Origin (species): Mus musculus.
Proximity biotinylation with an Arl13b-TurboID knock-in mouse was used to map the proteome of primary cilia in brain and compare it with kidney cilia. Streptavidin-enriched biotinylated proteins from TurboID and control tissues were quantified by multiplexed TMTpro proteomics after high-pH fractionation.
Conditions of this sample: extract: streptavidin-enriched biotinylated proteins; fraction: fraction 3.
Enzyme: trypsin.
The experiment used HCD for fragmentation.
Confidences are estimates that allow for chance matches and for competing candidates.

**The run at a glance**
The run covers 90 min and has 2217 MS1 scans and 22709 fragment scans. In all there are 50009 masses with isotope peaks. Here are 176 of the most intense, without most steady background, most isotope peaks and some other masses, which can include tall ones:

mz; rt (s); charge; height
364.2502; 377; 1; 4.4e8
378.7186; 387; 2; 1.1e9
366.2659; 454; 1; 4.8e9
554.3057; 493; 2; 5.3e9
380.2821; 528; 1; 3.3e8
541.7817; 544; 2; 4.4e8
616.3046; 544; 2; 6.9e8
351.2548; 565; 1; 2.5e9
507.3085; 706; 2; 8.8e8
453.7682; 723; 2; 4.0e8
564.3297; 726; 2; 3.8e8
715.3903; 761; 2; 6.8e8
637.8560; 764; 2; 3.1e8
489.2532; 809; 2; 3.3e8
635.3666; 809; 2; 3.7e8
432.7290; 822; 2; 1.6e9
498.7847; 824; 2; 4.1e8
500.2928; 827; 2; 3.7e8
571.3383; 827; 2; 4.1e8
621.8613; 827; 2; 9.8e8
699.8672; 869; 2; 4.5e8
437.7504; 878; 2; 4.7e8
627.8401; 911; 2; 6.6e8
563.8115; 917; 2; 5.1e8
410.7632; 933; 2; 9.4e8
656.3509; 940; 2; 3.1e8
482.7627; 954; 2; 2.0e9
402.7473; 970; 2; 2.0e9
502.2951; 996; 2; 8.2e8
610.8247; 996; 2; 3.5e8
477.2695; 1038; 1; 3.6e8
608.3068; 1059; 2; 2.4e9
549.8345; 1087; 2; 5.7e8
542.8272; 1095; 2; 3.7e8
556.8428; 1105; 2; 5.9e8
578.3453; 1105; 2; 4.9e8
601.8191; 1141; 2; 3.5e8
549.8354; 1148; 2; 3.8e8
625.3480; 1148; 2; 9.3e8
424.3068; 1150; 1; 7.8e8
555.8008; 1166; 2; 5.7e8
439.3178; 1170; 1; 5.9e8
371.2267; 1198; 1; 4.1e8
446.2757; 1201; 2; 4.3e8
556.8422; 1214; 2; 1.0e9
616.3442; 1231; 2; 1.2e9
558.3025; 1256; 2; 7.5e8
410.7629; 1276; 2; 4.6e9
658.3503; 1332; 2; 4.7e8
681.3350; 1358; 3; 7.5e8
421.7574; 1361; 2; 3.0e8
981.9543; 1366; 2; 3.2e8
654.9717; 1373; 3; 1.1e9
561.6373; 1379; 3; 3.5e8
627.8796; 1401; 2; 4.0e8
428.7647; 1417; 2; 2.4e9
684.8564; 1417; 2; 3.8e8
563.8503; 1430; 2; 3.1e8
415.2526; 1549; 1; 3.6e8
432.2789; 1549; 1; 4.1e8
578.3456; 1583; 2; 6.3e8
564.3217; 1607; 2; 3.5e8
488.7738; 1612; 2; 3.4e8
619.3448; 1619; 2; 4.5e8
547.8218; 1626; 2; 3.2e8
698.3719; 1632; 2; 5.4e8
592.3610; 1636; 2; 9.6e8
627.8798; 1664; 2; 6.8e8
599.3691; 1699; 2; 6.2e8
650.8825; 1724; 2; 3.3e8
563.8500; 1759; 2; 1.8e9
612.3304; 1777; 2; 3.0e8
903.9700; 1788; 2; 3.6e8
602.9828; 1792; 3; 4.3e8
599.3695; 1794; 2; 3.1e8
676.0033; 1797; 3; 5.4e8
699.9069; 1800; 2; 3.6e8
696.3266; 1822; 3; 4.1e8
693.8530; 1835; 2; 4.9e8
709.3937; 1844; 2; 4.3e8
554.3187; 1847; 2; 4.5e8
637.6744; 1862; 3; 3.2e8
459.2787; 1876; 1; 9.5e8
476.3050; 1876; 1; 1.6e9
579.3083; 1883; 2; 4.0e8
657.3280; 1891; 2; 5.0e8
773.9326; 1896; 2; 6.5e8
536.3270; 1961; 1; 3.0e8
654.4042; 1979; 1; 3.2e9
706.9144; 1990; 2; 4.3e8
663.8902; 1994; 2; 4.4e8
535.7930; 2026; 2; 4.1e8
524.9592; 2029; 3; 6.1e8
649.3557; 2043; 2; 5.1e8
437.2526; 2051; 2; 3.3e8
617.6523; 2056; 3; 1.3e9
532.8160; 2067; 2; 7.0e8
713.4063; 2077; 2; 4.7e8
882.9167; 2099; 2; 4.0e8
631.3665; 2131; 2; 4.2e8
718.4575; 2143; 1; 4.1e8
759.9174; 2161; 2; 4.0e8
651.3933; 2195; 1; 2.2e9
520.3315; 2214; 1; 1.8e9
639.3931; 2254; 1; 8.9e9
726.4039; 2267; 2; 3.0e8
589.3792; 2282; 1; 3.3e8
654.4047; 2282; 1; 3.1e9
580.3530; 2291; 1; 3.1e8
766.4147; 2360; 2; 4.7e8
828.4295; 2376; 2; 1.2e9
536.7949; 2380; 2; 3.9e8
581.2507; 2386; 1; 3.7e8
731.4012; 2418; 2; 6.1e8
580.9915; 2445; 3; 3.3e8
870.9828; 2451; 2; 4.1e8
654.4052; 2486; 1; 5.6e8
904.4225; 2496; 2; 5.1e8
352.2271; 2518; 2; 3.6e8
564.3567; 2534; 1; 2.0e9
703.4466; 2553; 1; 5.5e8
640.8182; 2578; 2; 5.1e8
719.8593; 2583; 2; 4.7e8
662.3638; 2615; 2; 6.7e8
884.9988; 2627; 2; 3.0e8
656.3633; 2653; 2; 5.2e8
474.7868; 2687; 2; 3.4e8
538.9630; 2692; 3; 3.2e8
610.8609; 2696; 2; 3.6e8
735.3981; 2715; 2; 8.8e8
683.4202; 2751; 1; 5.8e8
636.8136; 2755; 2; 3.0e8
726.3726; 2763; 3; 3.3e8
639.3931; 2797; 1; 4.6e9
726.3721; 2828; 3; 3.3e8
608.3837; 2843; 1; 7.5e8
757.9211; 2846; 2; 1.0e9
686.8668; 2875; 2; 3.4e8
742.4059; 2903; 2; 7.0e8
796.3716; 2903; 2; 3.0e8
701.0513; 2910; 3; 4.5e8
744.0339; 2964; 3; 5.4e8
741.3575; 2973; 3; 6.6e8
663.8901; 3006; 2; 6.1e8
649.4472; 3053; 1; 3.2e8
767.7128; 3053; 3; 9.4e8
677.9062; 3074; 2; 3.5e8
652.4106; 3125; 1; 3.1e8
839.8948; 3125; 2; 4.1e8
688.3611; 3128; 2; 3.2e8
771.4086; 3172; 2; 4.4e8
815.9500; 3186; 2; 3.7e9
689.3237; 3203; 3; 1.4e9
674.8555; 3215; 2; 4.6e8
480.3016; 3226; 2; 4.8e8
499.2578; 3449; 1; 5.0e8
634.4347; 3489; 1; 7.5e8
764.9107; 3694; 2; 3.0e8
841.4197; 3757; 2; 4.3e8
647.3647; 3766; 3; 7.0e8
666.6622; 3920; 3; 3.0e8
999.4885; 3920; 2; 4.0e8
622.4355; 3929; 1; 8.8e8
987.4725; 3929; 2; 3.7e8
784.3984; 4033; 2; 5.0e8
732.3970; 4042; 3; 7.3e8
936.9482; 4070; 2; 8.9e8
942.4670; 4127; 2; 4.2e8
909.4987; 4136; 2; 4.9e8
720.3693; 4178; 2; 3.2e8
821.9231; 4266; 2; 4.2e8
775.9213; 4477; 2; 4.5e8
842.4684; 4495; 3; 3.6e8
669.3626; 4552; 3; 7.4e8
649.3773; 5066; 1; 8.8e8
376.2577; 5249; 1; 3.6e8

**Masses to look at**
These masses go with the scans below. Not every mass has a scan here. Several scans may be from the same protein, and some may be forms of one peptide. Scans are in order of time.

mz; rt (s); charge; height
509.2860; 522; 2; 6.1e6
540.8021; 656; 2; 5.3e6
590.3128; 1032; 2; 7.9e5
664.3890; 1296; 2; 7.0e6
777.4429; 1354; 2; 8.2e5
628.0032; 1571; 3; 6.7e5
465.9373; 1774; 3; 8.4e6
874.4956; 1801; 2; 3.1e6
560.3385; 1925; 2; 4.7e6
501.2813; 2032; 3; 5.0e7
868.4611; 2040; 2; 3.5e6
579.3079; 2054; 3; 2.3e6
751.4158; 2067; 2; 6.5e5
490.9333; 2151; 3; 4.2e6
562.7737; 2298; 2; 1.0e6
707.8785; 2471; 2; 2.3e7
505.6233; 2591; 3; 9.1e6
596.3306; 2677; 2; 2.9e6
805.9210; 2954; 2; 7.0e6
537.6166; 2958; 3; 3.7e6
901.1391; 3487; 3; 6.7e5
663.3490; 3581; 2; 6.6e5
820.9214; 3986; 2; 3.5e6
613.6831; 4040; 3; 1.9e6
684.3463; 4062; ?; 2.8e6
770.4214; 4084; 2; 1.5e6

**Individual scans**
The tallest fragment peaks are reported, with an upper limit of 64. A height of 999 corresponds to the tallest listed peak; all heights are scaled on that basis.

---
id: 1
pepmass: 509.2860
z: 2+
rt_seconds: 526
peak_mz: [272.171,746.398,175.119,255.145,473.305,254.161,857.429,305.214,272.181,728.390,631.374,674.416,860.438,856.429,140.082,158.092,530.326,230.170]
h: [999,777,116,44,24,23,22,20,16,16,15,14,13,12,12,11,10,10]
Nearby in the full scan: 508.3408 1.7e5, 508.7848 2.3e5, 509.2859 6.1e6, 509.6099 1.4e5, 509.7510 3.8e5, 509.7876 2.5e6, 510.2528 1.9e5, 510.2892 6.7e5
Rank 1: [TMTpro]-PAGTDPR
ID confidence: 99%
Close rivals: none
From: IQ calmodulin-binding motif-containing protein 1 (Iqcb1, Q8BP00)
Interpreted peaks:
ion	m/z
y1-17	158.09
y1	175.12
y2-18	254.16
y2-17	255.15
y2	272.17
tag ion	305.21
b2	473.31
b3	530.33
b4	631.37
b5-18	728.39
b5	746.40

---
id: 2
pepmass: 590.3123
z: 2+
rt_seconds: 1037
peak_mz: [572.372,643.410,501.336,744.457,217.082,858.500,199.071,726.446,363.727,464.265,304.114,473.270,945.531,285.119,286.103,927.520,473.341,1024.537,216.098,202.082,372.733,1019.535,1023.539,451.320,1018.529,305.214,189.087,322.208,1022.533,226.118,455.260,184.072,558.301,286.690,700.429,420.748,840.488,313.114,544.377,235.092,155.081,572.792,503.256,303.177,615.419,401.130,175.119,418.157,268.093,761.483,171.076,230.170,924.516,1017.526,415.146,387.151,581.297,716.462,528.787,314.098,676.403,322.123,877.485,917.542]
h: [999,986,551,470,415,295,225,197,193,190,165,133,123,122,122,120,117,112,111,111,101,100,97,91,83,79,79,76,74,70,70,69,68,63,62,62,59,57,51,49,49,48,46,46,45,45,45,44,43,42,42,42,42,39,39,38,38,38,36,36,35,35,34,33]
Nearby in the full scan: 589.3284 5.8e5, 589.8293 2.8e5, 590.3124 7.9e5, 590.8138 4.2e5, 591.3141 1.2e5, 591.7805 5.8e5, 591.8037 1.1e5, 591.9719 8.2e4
Rank 1: [TMTpro]-PVAATNSES
ID confidence: 99%
Close rivals: none
From: MAGUK p55 subfamily member 2 (Mpp2, Q9WV34)
Interpreted peaks:
ion	m/z
internal-NS-18	184.07
internal-NS	202.08
internal-TN	216.10
y2-18	217.08
y2	235.09
y3-18	304.11
tag ion	305.21
y3	322.12
y4-18	418.16
a2	473.34
b2	501.34
a3	544.38
b3	572.37
a4	615.42
b4	643.41
a5	716.46
b5-18	726.45
b5	744.46
b6-18	840.49
b6	858.50
a7	917.54
b7-18	927.52
b7	945.53

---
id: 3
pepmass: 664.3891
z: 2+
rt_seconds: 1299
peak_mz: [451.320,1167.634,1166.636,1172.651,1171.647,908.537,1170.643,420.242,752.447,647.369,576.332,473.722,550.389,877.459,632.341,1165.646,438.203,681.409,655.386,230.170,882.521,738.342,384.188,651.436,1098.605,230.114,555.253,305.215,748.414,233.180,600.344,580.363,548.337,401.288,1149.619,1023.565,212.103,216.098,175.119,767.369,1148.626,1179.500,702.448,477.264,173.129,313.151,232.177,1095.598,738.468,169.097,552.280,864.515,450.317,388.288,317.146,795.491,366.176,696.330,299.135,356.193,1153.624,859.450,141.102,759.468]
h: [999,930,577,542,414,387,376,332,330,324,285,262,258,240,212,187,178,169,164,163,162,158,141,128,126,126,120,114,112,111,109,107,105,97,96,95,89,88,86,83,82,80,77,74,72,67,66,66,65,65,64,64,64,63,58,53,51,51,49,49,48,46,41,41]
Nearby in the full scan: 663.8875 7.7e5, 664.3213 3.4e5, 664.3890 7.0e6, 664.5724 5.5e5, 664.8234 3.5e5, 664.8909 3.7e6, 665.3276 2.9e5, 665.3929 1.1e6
Rank 1: [TMTpro]-DGVATEK[TMTpro]
ID confidence: 99%
Close rivals: none
From: Transketolase (Tkt, P40142)
Interpreted peaks:
ion	m/z
tag ion	305.22
b1	420.24
y1	451.32
b2	477.26
a3	548.34
b3	576.33
y2	580.36
b4	647.37
precursor-18(2+)	655.39
y3	681.41
b5	748.41
y4	752.45
b6-18	859.45
b6	877.46
y6	908.54

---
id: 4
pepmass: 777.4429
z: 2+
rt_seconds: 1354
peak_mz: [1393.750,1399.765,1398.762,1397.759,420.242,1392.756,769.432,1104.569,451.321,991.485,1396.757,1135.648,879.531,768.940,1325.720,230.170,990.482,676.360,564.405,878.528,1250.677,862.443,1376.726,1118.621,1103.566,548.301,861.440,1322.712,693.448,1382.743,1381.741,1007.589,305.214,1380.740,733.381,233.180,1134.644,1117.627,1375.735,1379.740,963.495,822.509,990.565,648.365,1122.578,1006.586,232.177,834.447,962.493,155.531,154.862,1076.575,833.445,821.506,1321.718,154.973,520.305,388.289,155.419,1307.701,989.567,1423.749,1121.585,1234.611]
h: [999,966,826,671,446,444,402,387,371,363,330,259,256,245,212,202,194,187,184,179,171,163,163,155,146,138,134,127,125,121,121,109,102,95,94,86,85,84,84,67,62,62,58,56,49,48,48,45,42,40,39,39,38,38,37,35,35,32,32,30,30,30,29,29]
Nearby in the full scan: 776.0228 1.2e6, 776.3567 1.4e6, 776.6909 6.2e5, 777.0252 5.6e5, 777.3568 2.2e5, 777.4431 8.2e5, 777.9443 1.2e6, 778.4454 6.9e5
Rank 1: [TMTpro]-DQQGQELK[TMTpro]
ID confidence: 99%
Close rivals: none
From: Oxidation resistance protein 1 (Oxr1, Q4KMM3)
Interpreted peaks:
ion	m/z
tag ion	305.21
b1	420.24
y1	451.32
a2	520.31
b2	548.30
y2	564.41
a3	648.37
b3	676.36
y3	693.45
b4	733.38
y4	821.51
a5	833.45
b5	861.44
y5	878.53
a6	962.49
y6-17	989.57
b6	990.48
y6	1006.59
b7	1103.57
y7-17	1117.63
y7	1134.64

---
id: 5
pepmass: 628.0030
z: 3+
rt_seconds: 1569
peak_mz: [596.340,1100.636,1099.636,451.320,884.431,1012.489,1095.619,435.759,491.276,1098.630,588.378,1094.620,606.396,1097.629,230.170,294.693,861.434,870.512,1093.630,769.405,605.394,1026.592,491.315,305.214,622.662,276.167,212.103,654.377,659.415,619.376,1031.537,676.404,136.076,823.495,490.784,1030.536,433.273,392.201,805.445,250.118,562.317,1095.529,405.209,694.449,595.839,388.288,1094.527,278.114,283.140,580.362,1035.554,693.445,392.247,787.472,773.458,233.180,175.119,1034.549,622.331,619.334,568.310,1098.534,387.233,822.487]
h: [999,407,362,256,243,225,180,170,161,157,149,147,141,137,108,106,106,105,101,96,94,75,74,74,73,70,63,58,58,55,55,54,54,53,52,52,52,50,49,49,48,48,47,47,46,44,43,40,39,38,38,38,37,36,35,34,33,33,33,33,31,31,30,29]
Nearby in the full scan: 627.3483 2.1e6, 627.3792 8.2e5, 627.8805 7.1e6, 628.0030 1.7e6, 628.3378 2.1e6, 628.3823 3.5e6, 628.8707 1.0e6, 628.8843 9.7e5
Rank 1: [TMTpro]-SVYDDQPNAHK[TMTpro]
ID confidence: 99%
Close rivals: none
From: Exocyst complex component 6 (Exoc6, Q8R313)
Interpreted peaks:
ion	m/z
imm(Y)	136.08
internal-PNA	283.14
y2(2+)	294.69
tag ion	305.21
y4(2+)	387.23
b1	392.25
y5(2+)	435.76
y1	451.32
y6-17(2+)	491.28
b2	491.32
y2	588.38
precursor-17(3+)	622.33
precursor-17(3+) isotope	622.66
b3	654.38
y3	659.42
b4	769.41
y4	773.46
y5	870.51
b5	884.43
b6	1012.49

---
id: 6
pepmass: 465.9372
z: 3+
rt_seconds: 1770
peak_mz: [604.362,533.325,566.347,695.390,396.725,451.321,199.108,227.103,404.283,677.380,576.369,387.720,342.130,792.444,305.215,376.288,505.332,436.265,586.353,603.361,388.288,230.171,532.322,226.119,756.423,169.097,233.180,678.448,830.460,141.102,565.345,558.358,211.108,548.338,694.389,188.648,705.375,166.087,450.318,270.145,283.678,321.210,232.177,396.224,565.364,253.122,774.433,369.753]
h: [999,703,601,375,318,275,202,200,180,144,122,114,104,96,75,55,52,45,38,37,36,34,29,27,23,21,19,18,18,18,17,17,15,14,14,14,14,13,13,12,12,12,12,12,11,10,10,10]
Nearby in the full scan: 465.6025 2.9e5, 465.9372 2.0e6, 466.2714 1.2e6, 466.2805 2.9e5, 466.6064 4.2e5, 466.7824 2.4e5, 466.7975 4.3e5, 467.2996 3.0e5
Rank 1: [TMTpro]-VEAPEDK[TMTpro]
ID confidence: 99%
Close rivals: none
From: Heat shock 70 kDa protein 4L (Hspa4l, P48722)
Interpreted peaks:
ion	m/z
internal-AP-28	141.10
internal-AP	169.10
internal-PE-28	199.11
internal-PE	227.10
y2(2+)	283.68
tag ion	305.22
internal-PED	342.13
a1	376.29
y4-18(2+)	387.72
y4(2+)	396.73
b1	404.28
y1	451.32
a2	505.33
b2	533.33
y2-18	548.34
y2	566.35
a3	576.37
b3-18	586.35
b3	604.36
y3-18	677.38
y3	695.39
y4-18	774.43
y4	792.44
b5	830.46

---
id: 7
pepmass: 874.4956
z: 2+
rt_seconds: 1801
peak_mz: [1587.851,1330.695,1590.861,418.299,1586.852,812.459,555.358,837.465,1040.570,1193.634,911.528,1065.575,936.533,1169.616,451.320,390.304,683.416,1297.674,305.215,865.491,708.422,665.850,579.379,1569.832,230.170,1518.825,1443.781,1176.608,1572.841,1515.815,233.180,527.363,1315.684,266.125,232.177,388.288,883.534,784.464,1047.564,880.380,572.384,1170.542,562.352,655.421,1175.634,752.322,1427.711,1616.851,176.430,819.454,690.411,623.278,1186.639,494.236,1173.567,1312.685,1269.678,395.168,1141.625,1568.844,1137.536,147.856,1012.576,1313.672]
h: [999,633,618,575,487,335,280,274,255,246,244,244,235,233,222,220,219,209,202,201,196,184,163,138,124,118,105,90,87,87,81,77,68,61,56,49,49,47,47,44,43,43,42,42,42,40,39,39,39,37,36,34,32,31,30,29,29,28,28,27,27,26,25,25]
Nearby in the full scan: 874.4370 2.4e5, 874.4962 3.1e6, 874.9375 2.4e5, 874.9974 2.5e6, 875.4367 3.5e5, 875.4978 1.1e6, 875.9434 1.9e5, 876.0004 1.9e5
Rank 1: [TMTpro]-IHQEVEEQK[TMTpro]
ID confidence: 99%
Close rivals: none
From: IQ calmodulin-binding motif-containing protein 1 (Iqcb1, Q8BP00)
Interpreted peaks:
ion	m/z
internal-HQ	266.13
tag ion	305.22
a1	390.30
internal-HQE	395.17
b1	418.30
y1	451.32
internal-HQEV	494.24
a2	527.36
b2	555.36
y2-17	562.35
y2	579.38
a3	655.42
y8(2+)	665.85
b3	683.42
y3-18	690.41
y3	708.42
a4	784.46
b4	812.46
y4-18	819.45
y4	837.47
precursor-18(2+)	865.49
a5	883.53
b5	911.53
y5	936.53
a6	1012.58
b6	1040.57
y6-18	1047.56
y6	1065.58
a7	1141.63
b7	1169.62
y7-18	1175.63
y7-17	1176.61
y7	1193.63
a8	1269.68
b8	1297.67
y8-18	1312.69
y8-17	1313.67
y8	1330.70

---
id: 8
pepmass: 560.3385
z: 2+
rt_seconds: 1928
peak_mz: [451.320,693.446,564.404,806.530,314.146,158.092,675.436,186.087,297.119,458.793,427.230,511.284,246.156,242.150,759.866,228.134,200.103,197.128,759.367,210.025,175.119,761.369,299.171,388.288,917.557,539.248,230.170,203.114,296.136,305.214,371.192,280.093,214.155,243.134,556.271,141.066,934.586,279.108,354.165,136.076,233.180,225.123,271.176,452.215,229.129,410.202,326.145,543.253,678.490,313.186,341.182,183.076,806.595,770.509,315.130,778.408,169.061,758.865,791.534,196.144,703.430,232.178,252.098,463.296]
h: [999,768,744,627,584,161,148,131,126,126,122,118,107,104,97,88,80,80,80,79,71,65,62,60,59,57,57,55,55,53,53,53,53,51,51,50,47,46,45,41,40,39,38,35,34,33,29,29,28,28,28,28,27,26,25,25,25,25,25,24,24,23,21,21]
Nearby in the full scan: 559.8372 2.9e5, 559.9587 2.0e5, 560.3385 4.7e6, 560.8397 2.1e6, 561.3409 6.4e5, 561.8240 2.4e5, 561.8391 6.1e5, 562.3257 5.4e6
Rank 1: NAQLELK[TMTpro]
ID confidence: 98%
Close rivals: none
From: DnaJ homolog subfamily C member 7 (Dnajc7, Q9QYI3)
Interpreted peaks:
ion	m/z
a2	158.09
b2-17	169.06
b2	186.09
internal-AQ	200.10
internal-QL-28	214.16
internal-LE-18	225.12
internal-QL	242.15
internal-LE	243.13
b3-18	296.14
b3-17	297.12
tag ion	305.21
internal-AQL	313.19
b3	314.15
internal-QLE	371.19
b4-17	410.20
b4	427.23
y1	451.32
y5-18(2+)	458.79
b5-17	539.25
b5	556.27
y2	564.40
y3-18	675.44
y3	693.45
y4	806.53
y5-17	917.56
y5	934.59

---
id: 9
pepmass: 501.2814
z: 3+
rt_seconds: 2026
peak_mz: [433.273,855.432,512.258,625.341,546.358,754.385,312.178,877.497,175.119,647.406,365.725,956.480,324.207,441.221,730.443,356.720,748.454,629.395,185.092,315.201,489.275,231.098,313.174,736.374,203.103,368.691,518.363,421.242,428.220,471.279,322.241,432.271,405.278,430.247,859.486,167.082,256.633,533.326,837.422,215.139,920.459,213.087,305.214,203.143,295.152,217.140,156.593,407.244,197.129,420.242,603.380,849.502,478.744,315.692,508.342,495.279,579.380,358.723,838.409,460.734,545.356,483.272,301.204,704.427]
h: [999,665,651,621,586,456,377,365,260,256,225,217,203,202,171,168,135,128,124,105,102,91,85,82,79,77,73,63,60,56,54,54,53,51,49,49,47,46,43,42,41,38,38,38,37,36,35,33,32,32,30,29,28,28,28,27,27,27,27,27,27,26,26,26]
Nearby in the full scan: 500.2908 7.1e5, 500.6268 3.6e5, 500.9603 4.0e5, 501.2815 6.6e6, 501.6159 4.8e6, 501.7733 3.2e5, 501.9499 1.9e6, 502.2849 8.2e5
Rank 1: [TMTpro]-QITTELAEHR
ID confidence: 99%
Close rivals: none
From: PH and SEC7 domain-containing protein 3 (Psd3, Q2PFD7)
Interpreted peaks:
ion	m/z
y2(2+)	156.59
y1	175.12
internal-TT-18	185.09
internal-IT-18	197.13
internal-TT	203.10
internal-TE-18	213.09
internal-IT	215.14
internal-TE	231.10
y4(2+)	256.63
y2-17	295.15
tag ion	305.21
y2	312.18
y5(2+)	313.17
y6-18(2+)	368.69
a1	405.28
y7(2+)	428.22
b1	433.27
y3	441.22
y8(2+)	478.74
precursor-18(3+)	495.28
y4	512.26
a2	518.36
b2	546.36
y5	625.34
b3-18	629.40
b3	647.41
b4-18	730.44
y6-18	736.37
b4	748.45
y6	754.39
y7-18	837.42
y7-17	838.41
a5	849.50
y7	855.43
b5-18	859.49
b5	877.50
y8	956.48

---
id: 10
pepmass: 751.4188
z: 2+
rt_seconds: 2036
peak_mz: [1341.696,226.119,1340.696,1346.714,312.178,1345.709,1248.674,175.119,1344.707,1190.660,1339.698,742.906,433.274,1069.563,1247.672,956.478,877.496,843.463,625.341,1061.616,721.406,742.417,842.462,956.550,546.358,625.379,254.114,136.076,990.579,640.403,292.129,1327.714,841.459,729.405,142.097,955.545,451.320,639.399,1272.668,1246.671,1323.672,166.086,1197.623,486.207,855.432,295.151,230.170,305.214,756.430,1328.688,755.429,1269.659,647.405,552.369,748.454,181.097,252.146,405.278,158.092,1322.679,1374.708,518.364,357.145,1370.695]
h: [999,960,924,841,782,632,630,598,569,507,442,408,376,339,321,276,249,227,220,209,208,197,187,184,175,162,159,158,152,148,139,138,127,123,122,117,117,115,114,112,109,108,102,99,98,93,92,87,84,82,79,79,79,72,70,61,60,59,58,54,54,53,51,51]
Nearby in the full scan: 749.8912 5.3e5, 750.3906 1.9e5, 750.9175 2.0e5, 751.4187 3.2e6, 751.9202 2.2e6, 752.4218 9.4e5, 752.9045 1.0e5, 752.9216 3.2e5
Same neutral mass as scan 9, at another charge and at about the same time. The peaks in common include scan 9's b3, b4, b5, y1, y2, y5, y7 and y8.
Rank 1: [TMTpro]-QITTELAEHR
ID confidence: 99%
Close rivals: none
From: PH and SEC7 domain-containing protein 3 (Psd3, Q2PFD7)
Interpreted peaks:
ion	m/z
y1-17	158.09
y1	175.12
y2-17	295.15
tag ion	305.21
y2	312.18
a1	405.28
b1	433.27
a2	518.36
b2	546.36
y5	625.34
b3	647.41
precursor-18(2+)	742.42
precursor-17(2+)	742.91
b4	748.45
y7	855.43
b5	877.50
y8	956.48
b6	990.58
b7	1061.62
y9	1069.56
b8	1190.66
b9	1327.71

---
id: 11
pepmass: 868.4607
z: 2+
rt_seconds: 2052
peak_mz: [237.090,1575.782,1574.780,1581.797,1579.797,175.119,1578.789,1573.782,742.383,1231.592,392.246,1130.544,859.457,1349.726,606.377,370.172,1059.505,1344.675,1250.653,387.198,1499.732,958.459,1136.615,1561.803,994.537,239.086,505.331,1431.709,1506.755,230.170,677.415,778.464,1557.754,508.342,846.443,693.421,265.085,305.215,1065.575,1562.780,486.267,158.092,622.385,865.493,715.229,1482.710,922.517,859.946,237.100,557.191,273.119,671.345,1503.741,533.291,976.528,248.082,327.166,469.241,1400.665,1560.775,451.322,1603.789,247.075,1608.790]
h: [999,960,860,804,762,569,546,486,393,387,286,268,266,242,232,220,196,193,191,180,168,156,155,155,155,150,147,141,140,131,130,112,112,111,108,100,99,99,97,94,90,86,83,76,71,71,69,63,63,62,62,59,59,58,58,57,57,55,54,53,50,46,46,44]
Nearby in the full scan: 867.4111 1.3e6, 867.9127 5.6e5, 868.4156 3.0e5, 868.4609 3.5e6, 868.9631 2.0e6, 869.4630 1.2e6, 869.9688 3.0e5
Rank 1: [TMTpro]-SLTATSEAANVPDR
ID confidence: 99%
Close rivals: none
From: Oxidation resistance protein 1 (Oxr1, Q4KMM3)
Interpreted peaks:
ion	m/z
y1-17	158.09
y1	175.12
y2-17	273.12
tag ion	305.22
y3-17	370.17
y3	387.20
b1	392.25
y4-17	469.24
y4	486.27
b2	505.33
b3	606.38
y6	671.35
b4	677.42
y7	742.38
b5	778.46
precursor-18(2+)	859.46
precursor-17(2+)	859.95
b6	865.49
y9	958.46
b7-18	976.53
b7	994.54
y10	1059.51
b8	1065.58
y11	1130.54
b9	1136.62
y12	1231.59
b10	1250.65
y13	1344.68
b11	1349.73
b13	1561.80

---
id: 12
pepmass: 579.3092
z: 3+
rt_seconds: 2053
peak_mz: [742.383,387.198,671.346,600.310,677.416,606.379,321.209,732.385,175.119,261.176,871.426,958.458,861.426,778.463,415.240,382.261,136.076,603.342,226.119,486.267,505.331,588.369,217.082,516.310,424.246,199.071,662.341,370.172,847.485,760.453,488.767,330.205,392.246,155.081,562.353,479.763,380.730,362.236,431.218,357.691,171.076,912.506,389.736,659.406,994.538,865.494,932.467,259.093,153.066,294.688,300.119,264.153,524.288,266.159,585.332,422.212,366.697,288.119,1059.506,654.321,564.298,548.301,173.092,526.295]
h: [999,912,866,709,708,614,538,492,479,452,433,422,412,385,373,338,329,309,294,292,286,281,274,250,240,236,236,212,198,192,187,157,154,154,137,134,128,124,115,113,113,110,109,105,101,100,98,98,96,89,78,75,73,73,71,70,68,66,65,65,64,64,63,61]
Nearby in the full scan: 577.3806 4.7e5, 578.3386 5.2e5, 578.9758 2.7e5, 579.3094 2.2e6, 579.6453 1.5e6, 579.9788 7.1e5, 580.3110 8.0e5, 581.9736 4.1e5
The same neutral mass as scan 11, at another charge and at about the same time. Recurring here: that scan's b7, y1, y3, y4, y6, y7, y9 and y10.
Rank 1: [TMTpro]-SLTATSEAANVPDR
ID confidence: 99%
Close rivals: none
From: Oxidation resistance protein 1 (Oxr1, Q4KMM3)
Interpreted peaks:
ion	m/z
internal-TA-18	155.08
internal-TA	173.09
y1	175.12
internal-SE-18	199.07
internal-SE	217.08
internal-SEA	288.12
y3-17	370.17
y3	387.20
b1	392.25
y4	486.27
b2	505.33
b3-18	588.37
y5	600.31
b3	606.38
y6-17	654.32
b4-18	659.41
y6	671.35
b4	677.42
y7	742.38
b5-18	760.45
b5	778.46
b6-18	847.49
b6	865.49
y8	871.43
y9	958.46
b7	994.54
y10	1059.51

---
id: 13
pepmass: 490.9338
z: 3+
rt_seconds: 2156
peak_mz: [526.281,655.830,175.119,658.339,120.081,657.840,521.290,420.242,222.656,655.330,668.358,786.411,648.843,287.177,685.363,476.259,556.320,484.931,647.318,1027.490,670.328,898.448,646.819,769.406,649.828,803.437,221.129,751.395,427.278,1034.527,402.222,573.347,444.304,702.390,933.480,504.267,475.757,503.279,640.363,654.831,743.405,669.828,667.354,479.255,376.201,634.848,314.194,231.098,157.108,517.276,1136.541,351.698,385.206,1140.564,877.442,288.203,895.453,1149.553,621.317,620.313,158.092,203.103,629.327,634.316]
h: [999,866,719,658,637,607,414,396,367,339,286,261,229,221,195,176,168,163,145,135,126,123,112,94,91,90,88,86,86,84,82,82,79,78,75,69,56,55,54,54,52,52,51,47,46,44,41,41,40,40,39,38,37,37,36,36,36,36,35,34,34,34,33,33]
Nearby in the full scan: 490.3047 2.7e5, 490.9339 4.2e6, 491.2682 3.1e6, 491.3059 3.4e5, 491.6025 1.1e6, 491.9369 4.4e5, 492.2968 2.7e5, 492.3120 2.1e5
Rank 1: [TMTpro]-DTFTEELRR
ID confidence: 99%
Close rivals: none
From: Ncbp2 antisense 2 (head to head) (Ncbp2as2, A0A0J9YTR2)
Interpreted peaks:
ion	m/z
imm(F)	120.08
y1-18	157.11
y1-17	158.09
y1	175.12
internal-TE-28	203.10
y3(2+)	222.66
internal-TE	231.10
y4(2+)	287.18
y2-17	314.19
y5(2+)	351.70
y6(2+)	402.22
b1	420.24
y3-17	427.28
y3	444.30
y7(2+)	475.76
precursor-18(3+)	484.93
b2-18	503.28
y8-18(2+)	517.28
b2	521.29
y8(2+)	526.28
y4-17	556.32
y4	573.35
a3	640.36
b8(2+)	648.84
b3	668.36
y5-17	685.36
y5	702.39
b4-18	751.40
b4	769.41
y6-17	786.41
y6	803.44
b5	898.45
y7-17	933.48
b6	1027.49
y8-17	1034.53

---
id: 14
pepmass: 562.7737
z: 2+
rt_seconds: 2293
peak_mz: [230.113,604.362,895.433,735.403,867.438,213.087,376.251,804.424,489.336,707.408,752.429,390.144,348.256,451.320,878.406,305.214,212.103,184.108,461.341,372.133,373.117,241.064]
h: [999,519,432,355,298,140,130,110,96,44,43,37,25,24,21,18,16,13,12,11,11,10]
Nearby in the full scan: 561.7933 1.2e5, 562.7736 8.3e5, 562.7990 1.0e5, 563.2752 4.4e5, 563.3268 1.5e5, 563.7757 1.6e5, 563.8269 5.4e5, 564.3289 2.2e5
Rank 1: [TMTpro]-AIDMC[Carbamidomethyl]PN
ID confidence: 98%
Close rivals: none
From: DnaJ homolog subfamily C member 7 (Dnajc7, Q9QYI3)
Interpreted peaks:
ion	m/z
y2-18	212.10
y2-17	213.09
y2	230.11
tag ion	305.21
a1	348.26
y3-18	372.13
y3-17	373.12
b1	376.25
y3	390.14
a2	461.34
b2	489.34
b3	604.36
a4	707.41
b4	735.40
a5	867.44
b5	895.43

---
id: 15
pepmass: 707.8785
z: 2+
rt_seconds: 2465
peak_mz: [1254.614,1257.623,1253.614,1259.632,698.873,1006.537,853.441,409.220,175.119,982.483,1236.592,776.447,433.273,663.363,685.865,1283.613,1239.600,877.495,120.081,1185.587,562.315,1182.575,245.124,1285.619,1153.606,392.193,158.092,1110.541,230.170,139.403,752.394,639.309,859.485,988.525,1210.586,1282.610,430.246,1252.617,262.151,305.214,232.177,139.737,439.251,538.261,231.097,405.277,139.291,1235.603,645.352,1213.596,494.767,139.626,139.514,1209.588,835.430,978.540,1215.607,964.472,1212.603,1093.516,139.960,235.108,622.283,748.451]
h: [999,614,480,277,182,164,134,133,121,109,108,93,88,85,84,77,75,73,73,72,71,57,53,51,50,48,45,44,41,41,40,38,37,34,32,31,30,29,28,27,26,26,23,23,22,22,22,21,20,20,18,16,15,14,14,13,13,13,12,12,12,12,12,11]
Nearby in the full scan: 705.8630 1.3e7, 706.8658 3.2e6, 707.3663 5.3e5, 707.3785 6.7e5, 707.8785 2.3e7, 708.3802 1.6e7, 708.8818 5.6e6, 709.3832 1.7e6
Rank 1: [TMTpro]-QETLTEFSR
ID confidence: 99%
Close rivals: none
From: IQ calmodulin-binding motif-containing protein 1 (Iqcb1, Q8BP00)
Interpreted peaks:
ion	m/z
imm(F)	120.08
y1-17	158.09
y1	175.12
y2-17	245.12
y2	262.15
tag ion	305.21
y3-17	392.19
a1	405.28
y3	409.22
b1	433.27
y4	538.26
b2	562.32
y5-17	622.28
y5	639.31
b3-18	645.35
b3	663.36
precursor-18(2+)	698.87
a4	748.45
y6	752.39
b4	776.45
y7-18	835.43
y7	853.44
b5-18	859.49
b5	877.50
y8-18	964.47
a6	978.54
y8	982.48
b6-18	988.53
b6	1006.54
b7	1153.61

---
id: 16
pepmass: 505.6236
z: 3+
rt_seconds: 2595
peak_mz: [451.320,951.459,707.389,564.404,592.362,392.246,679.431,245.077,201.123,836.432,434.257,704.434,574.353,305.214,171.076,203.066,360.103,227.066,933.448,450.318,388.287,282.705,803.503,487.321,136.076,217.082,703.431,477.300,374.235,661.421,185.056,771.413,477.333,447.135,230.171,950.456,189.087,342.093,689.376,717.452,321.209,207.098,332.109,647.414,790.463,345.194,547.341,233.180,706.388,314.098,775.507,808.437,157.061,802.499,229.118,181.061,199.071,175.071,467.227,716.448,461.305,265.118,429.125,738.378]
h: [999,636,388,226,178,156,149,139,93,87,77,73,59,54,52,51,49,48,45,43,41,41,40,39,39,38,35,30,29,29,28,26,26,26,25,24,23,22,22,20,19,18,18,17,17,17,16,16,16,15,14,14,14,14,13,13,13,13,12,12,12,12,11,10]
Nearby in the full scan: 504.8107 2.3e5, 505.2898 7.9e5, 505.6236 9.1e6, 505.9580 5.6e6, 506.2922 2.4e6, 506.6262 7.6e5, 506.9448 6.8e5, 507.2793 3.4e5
Rank 1: [TMTpro]-SLSDEDLK[TMTpro]
ID confidence: 99%
Close rivals: none
From: PH and SEC7 domain-containing protein 3 (Psd3, Q2PFD7)
Interpreted peaks:
ion	m/z
internal-SD-28	175.07
internal-SD-18	185.06
internal-LS	201.12
internal-SD	203.07
internal-DE-28	217.08
internal-DE-18	227.07
internal-DL	229.12
internal-DE	245.08
y2(2+)	282.71
tag ion	305.21
internal-SDE-18	314.10
internal-SDE	332.11
internal-DED-18	342.09
internal-DED	360.10
b1	392.25
internal-SDED	447.14
y1	451.32
a2	477.33
b2-18	487.32
y2	564.40
b3-18	574.35
b3	592.36
y3-18	661.42
y3	679.43
b4-18	689.38
b4	707.39
y4-18	790.46
a5	808.44
b5	836.43
b6-18	933.45
b6	951.46

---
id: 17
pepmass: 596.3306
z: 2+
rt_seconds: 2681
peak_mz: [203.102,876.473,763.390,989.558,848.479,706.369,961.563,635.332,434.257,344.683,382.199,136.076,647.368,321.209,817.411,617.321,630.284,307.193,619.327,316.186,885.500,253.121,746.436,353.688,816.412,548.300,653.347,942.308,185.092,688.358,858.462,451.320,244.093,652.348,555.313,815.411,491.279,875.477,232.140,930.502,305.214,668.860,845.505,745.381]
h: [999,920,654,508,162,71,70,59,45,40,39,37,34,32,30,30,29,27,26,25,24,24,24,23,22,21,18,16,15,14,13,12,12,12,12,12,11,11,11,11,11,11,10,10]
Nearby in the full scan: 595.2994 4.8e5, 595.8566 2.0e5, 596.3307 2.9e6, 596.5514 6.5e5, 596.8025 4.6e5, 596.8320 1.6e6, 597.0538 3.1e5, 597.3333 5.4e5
Rank 1: [TMTpro]-EGGSAGLIPS
ID confidence: 99%
Close rivals: none
From: MAGUK p55 subfamily member 2 (Mpp2, Q9WV34) (or a close relative)
Interpreted peaks:
ion	m/z
y2-18	185.09
y2	203.10
tag ion	305.21
y3	316.19
b1	434.26
b2	491.28
b3	548.30
b4-18	617.32
b4	635.33
b5-18	688.36
b5	706.37
b6-18	745.38
b6	763.39
a7	848.48
b7-18	858.46
b7	876.47
a8	961.56
b8	989.56

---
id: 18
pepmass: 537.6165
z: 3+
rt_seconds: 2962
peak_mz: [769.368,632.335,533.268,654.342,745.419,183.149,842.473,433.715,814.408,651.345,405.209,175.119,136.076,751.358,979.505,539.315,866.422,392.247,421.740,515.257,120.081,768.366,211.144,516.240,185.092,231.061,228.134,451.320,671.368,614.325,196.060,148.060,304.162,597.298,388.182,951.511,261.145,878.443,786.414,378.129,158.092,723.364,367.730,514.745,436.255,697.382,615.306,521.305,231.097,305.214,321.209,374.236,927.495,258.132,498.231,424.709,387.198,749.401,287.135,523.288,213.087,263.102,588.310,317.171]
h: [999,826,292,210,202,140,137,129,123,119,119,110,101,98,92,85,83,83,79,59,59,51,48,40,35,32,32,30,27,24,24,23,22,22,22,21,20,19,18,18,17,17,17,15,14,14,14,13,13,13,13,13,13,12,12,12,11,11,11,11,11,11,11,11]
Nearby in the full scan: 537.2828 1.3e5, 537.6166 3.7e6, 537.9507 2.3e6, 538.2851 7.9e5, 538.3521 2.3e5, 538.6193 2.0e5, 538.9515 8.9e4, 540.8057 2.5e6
Rank 1: [TMTpro]-SFDDPIVQTER
ID confidence: 99%
Close rivals: none
From: Heat shock 70 kDa protein 4L (Hspa4l, P48722)
Interpreted peaks:
ion	m/z
imm(F)	120.08
y1-17	158.09
y1	175.12
internal-PI-28	183.15
internal-DP-28	185.09
internal-PI	211.14
internal-DP	213.09
internal-VQ	228.13
internal-DD	231.06
internal-TE	231.10
y4-18(2+)	258.13
internal-FD	263.10
y2-17	287.14
y2	304.16
tag ion	305.21
internal-FDD	378.13
y3-18	387.20
y3-17	388.18
b1	392.25
y3	405.21
y7(2+)	421.74
y4-18	515.26
y4-17	516.24
b2-18	521.31
y4	533.27
b2	539.32
y5-18	614.33
y5-17	615.31
y5	632.34
b3	654.34
y6	745.42
b4-18	751.36
b4	769.37
y7	842.47
b5	866.42
a6	951.51
b6	979.51

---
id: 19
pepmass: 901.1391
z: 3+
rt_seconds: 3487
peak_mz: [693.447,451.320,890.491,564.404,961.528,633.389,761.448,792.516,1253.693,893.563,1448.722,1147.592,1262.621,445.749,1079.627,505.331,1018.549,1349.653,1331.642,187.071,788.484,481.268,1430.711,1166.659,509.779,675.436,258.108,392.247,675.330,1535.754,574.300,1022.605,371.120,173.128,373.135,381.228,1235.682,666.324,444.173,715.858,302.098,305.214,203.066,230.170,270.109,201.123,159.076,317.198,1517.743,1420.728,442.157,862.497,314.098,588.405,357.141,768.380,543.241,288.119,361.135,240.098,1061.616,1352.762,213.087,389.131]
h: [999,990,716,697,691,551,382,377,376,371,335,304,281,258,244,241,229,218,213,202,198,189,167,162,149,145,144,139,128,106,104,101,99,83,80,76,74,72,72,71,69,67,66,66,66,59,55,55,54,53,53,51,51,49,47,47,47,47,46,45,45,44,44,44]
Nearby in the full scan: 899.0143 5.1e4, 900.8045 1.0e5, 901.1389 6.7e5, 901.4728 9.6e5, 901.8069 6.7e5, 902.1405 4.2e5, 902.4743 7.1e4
Rank 1: [TMTpro]-SLQQEAGEDSVSSGETVELK[TMTpro]
ID confidence: 99%
Close rivals: none
From: Oxidation resistance protein 1 (Oxr1, Q4KMM3)
Interpreted peaks:
ion	m/z
internal-GE-28	159.08
internal-TV-28	173.13
internal-GE	187.07
internal-TV	201.12
internal-DS	203.07
internal-QE-18	240.10
internal-QE	258.11
internal-GET-18	270.11
internal-GET	288.12
internal-GED	302.10
tag ion	305.21
internal-SSGE	361.14
internal-AGED	373.14
internal-GEDS	389.13
b1	392.25
y1	451.32
b2	505.33
y2	564.40
b3	633.39
y3-18	675.44
y3	693.45
b4	761.45
y4	792.52
a5	862.50
b5	890.49
y5	893.56
b6	961.53
b7	1018.55
y6	1022.61
y7-18	1061.62
y7	1079.63
b8	1147.59
y8	1166.66
y9-18	1235.68
y9	1253.69
b9	1262.62
b10-18	1331.64
b10	1349.65
y10	1352.76
a11	1420.73
b11-18	1430.71
b11	1448.72
b12-18	1517.74
b12	1535.75

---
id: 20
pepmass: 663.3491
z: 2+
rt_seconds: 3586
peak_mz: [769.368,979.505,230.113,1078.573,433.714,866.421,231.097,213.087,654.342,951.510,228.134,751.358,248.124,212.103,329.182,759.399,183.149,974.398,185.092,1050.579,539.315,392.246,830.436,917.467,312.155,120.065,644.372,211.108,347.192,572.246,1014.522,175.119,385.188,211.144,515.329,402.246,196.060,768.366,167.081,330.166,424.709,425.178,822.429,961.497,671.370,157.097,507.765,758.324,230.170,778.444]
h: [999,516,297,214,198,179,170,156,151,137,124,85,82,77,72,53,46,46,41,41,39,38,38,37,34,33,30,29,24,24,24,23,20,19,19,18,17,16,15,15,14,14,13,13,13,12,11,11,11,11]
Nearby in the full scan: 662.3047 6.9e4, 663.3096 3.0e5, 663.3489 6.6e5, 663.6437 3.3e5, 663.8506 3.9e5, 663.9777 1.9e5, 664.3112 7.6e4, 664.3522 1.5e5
Against scan 18, this peptide measures about 285.14 Da lighter. Recurring here: scan 18's b1, b2, b3, b4, b5 and b6. Moved by the same mass: that scan's y3 to 120.07 (y1 here), y4 to 248.12 (y2 here), y5 to 347.19 (y3 here).
Rank 1: [TMTpro]-SFDDPIVQT
ID confidence: 99%
Close rivals: none
From: Heat shock 70 kDa protein 4L (Hspa4l, P48722)
Interpreted peaks:
ion	m/z
y1	120.07
internal-PI-28	183.15
internal-DP-28	185.09
internal-PI	211.14
internal-DP	213.09
internal-VQ	228.13
y2-18	230.11
y2-17	231.10
y2	248.12
y3-18	329.18
y3-17	330.17
y3	347.19
b1	392.25
b2	539.32
b3	654.34
b4-18	751.36
b4	769.37
b5	866.42
a6	951.51
b6-18	961.50
b6	979.51
a7	1050.58
b7	1078.57

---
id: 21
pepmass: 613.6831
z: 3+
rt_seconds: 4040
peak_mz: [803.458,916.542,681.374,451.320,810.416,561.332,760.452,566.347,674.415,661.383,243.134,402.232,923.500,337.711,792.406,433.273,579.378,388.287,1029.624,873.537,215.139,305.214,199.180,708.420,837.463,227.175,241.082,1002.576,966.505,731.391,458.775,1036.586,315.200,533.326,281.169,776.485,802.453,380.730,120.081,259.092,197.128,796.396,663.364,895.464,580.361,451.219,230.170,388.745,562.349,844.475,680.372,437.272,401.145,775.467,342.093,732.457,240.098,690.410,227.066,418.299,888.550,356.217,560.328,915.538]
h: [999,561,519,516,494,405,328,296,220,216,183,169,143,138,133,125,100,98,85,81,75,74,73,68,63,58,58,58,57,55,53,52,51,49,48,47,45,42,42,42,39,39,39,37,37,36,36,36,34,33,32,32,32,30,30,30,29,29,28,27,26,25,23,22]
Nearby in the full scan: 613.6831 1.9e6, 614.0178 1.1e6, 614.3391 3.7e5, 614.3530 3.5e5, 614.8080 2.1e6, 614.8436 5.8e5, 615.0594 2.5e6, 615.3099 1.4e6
Rank 1: [TMTpro]-QQLELLEDDK[TMTpro]
ID confidence: 99%
Close rivals: none
From: Shootin-1 (Shtn1, Q8K2Q9)
Interpreted peaks:
ion	m/z
internal-LL-28	199.18
internal-LE-28	215.14
internal-LL	227.18
internal-LE	243.13
tag ion	305.21
internal-LEL	356.22
b1	433.27
y1	451.32
b2	561.33
y2	566.35
y3-18	663.36
b3	674.42
y3	681.37
a4	775.47
y4-18	792.41
b4	803.46
y4	810.42
a5	888.55
b5	916.54
y5	923.50
b6	1029.62
y6	1036.59

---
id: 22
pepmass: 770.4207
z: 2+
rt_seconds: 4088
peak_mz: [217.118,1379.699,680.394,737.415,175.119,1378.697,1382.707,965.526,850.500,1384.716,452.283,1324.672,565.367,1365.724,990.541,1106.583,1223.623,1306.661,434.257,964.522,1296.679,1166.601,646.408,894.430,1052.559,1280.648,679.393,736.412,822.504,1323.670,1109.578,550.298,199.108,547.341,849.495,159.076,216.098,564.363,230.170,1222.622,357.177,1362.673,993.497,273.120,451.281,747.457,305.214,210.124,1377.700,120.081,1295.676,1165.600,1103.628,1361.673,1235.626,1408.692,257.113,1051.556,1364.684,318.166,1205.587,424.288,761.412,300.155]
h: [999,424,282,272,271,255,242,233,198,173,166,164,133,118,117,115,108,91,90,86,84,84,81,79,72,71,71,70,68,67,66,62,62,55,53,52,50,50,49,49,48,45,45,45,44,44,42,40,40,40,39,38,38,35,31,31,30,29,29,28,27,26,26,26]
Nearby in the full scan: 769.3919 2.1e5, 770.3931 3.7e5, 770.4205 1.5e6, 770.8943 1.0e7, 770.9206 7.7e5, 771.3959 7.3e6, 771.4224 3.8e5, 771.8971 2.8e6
Rank 1: [TMTpro]-ELVTGGELFDR
ID confidence: 99%
Close rivals: none
From: Calcium/calmodulin-dependent protein kinase type 1B (Pnck, Q9QYK9) (or a close relative)
Interpreted peaks:
ion	m/z
imm(F)	120.08
y1	175.12
y2-17	273.12
tag ion	305.21
b1	434.26
b2	547.34
y4	550.30
b3	646.41
b4	747.46
precursor-18(2+)	761.41
y8	894.43
b7	990.54
y9	993.50
b8	1103.63
y10	1106.58
b10	1365.72

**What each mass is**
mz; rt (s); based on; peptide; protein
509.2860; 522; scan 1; [TMTpro]-PAGTDPR; Iqcb1
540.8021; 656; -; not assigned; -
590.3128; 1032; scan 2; [TMTpro]-PVAATNSES; Mpp2
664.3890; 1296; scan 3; [TMTpro]-DGVATEK[TMTpro]; Tkt
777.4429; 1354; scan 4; [TMTpro]-DQQGQELK[TMTpro]; Oxr1
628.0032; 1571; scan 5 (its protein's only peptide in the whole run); [TMTpro]-SVYDDQPNAHK[TMTpro]; Exoc6 (rests on one peptide)
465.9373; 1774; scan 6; [TMTpro]-VEAPEDK[TMTpro]; Hspa4l
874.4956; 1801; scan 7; [TMTpro]-IHQEVEEQK[TMTpro]; Iqcb1
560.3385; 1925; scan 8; NAQLELK[TMTpro]; Dnajc7
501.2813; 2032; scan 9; [TMTpro]-QITTELAEHR; Psd3
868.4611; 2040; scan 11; [TMTpro]-SLTATSEAANVPDR; Oxr1
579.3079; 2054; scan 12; [TMTpro]-SLTATSEAANVPDR; Oxr1
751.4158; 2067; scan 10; [TMTpro]-QITTELAEHR; Psd3
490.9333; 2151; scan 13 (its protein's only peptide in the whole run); [TMTpro]-DTFTEELRR; Ncbp2as2 (rests on one peptide)
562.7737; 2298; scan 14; [TMTpro]-AIDMC[Carbamidomethyl]PN; Dnajc7
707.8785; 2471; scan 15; [TMTpro]-QETLTEFSR; Iqcb1
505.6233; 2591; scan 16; [TMTpro]-SLSDEDLK[TMTpro]; Psd3
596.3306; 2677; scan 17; [TMTpro]-EGGSAGLIPS; Mpp2 (or a close relative)
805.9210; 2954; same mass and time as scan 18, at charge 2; [TMTpro]-SFDDPIVQTER; Hspa4l
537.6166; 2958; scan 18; [TMTpro]-SFDDPIVQTER; Hspa4l
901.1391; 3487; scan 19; [TMTpro]-SLQQEAGEDSVSSGETVELK[TMTpro]; Oxr1
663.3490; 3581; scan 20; [TMTpro]-SFDDPIVQT; Hspa4l
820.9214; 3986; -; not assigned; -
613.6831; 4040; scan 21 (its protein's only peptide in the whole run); [TMTpro]-QQLELLEDDK[TMTpro]; Shtn1 (rests on one peptide)
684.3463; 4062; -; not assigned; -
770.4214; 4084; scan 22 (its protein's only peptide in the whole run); [TMTpro]-ELVTGGELFDR; Pnck (or a close relative) (rests on one peptide)

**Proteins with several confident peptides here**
- Scans 1, 7 and 15: 3 peptides of IQ calmodulin-binding motif-containing protein 1 (Iqcb1, Q8BP00). These scans cover residues 3-9, 264-272 and 285-293 of its 598 residues.
- Scans 2 and 17: 2 peptides of MAGUK p55 subfamily member 2 (Mpp2, Q9WV34). These scans cover residues 2-10 and 276-285 of its 552 residues. 1 of the peptides could also come from a close relative.
- Scans 4, 11, 12 and 19: 3 peptides of Oxidation resistance protein 1 (Oxr1, Q4KMM3). These scans cover residues 380-393, 451-470 and 478-485 of its 866 residues.
- Scans 6, 18 and 20: 3 peptides of Heat shock 70 kDa protein 4L (Hspa4l, P48722). These scans cover residues 74-84 and 793-799 of its 838 residues.
- Scans 8 and 14: 2 peptides of DnaJ homolog subfamily C member 7 (Dnajc7, Q9QYI3). These scans cover residues 54-60 and 369-375 of its 494 residues.
- Scans 9, 10 and 16: 2 peptides of PH and SEC7 domain-containing protein 3 (Psd3, Q2PFD7). These scans cover residues 825-832 and 931-940 of its 1037 residues.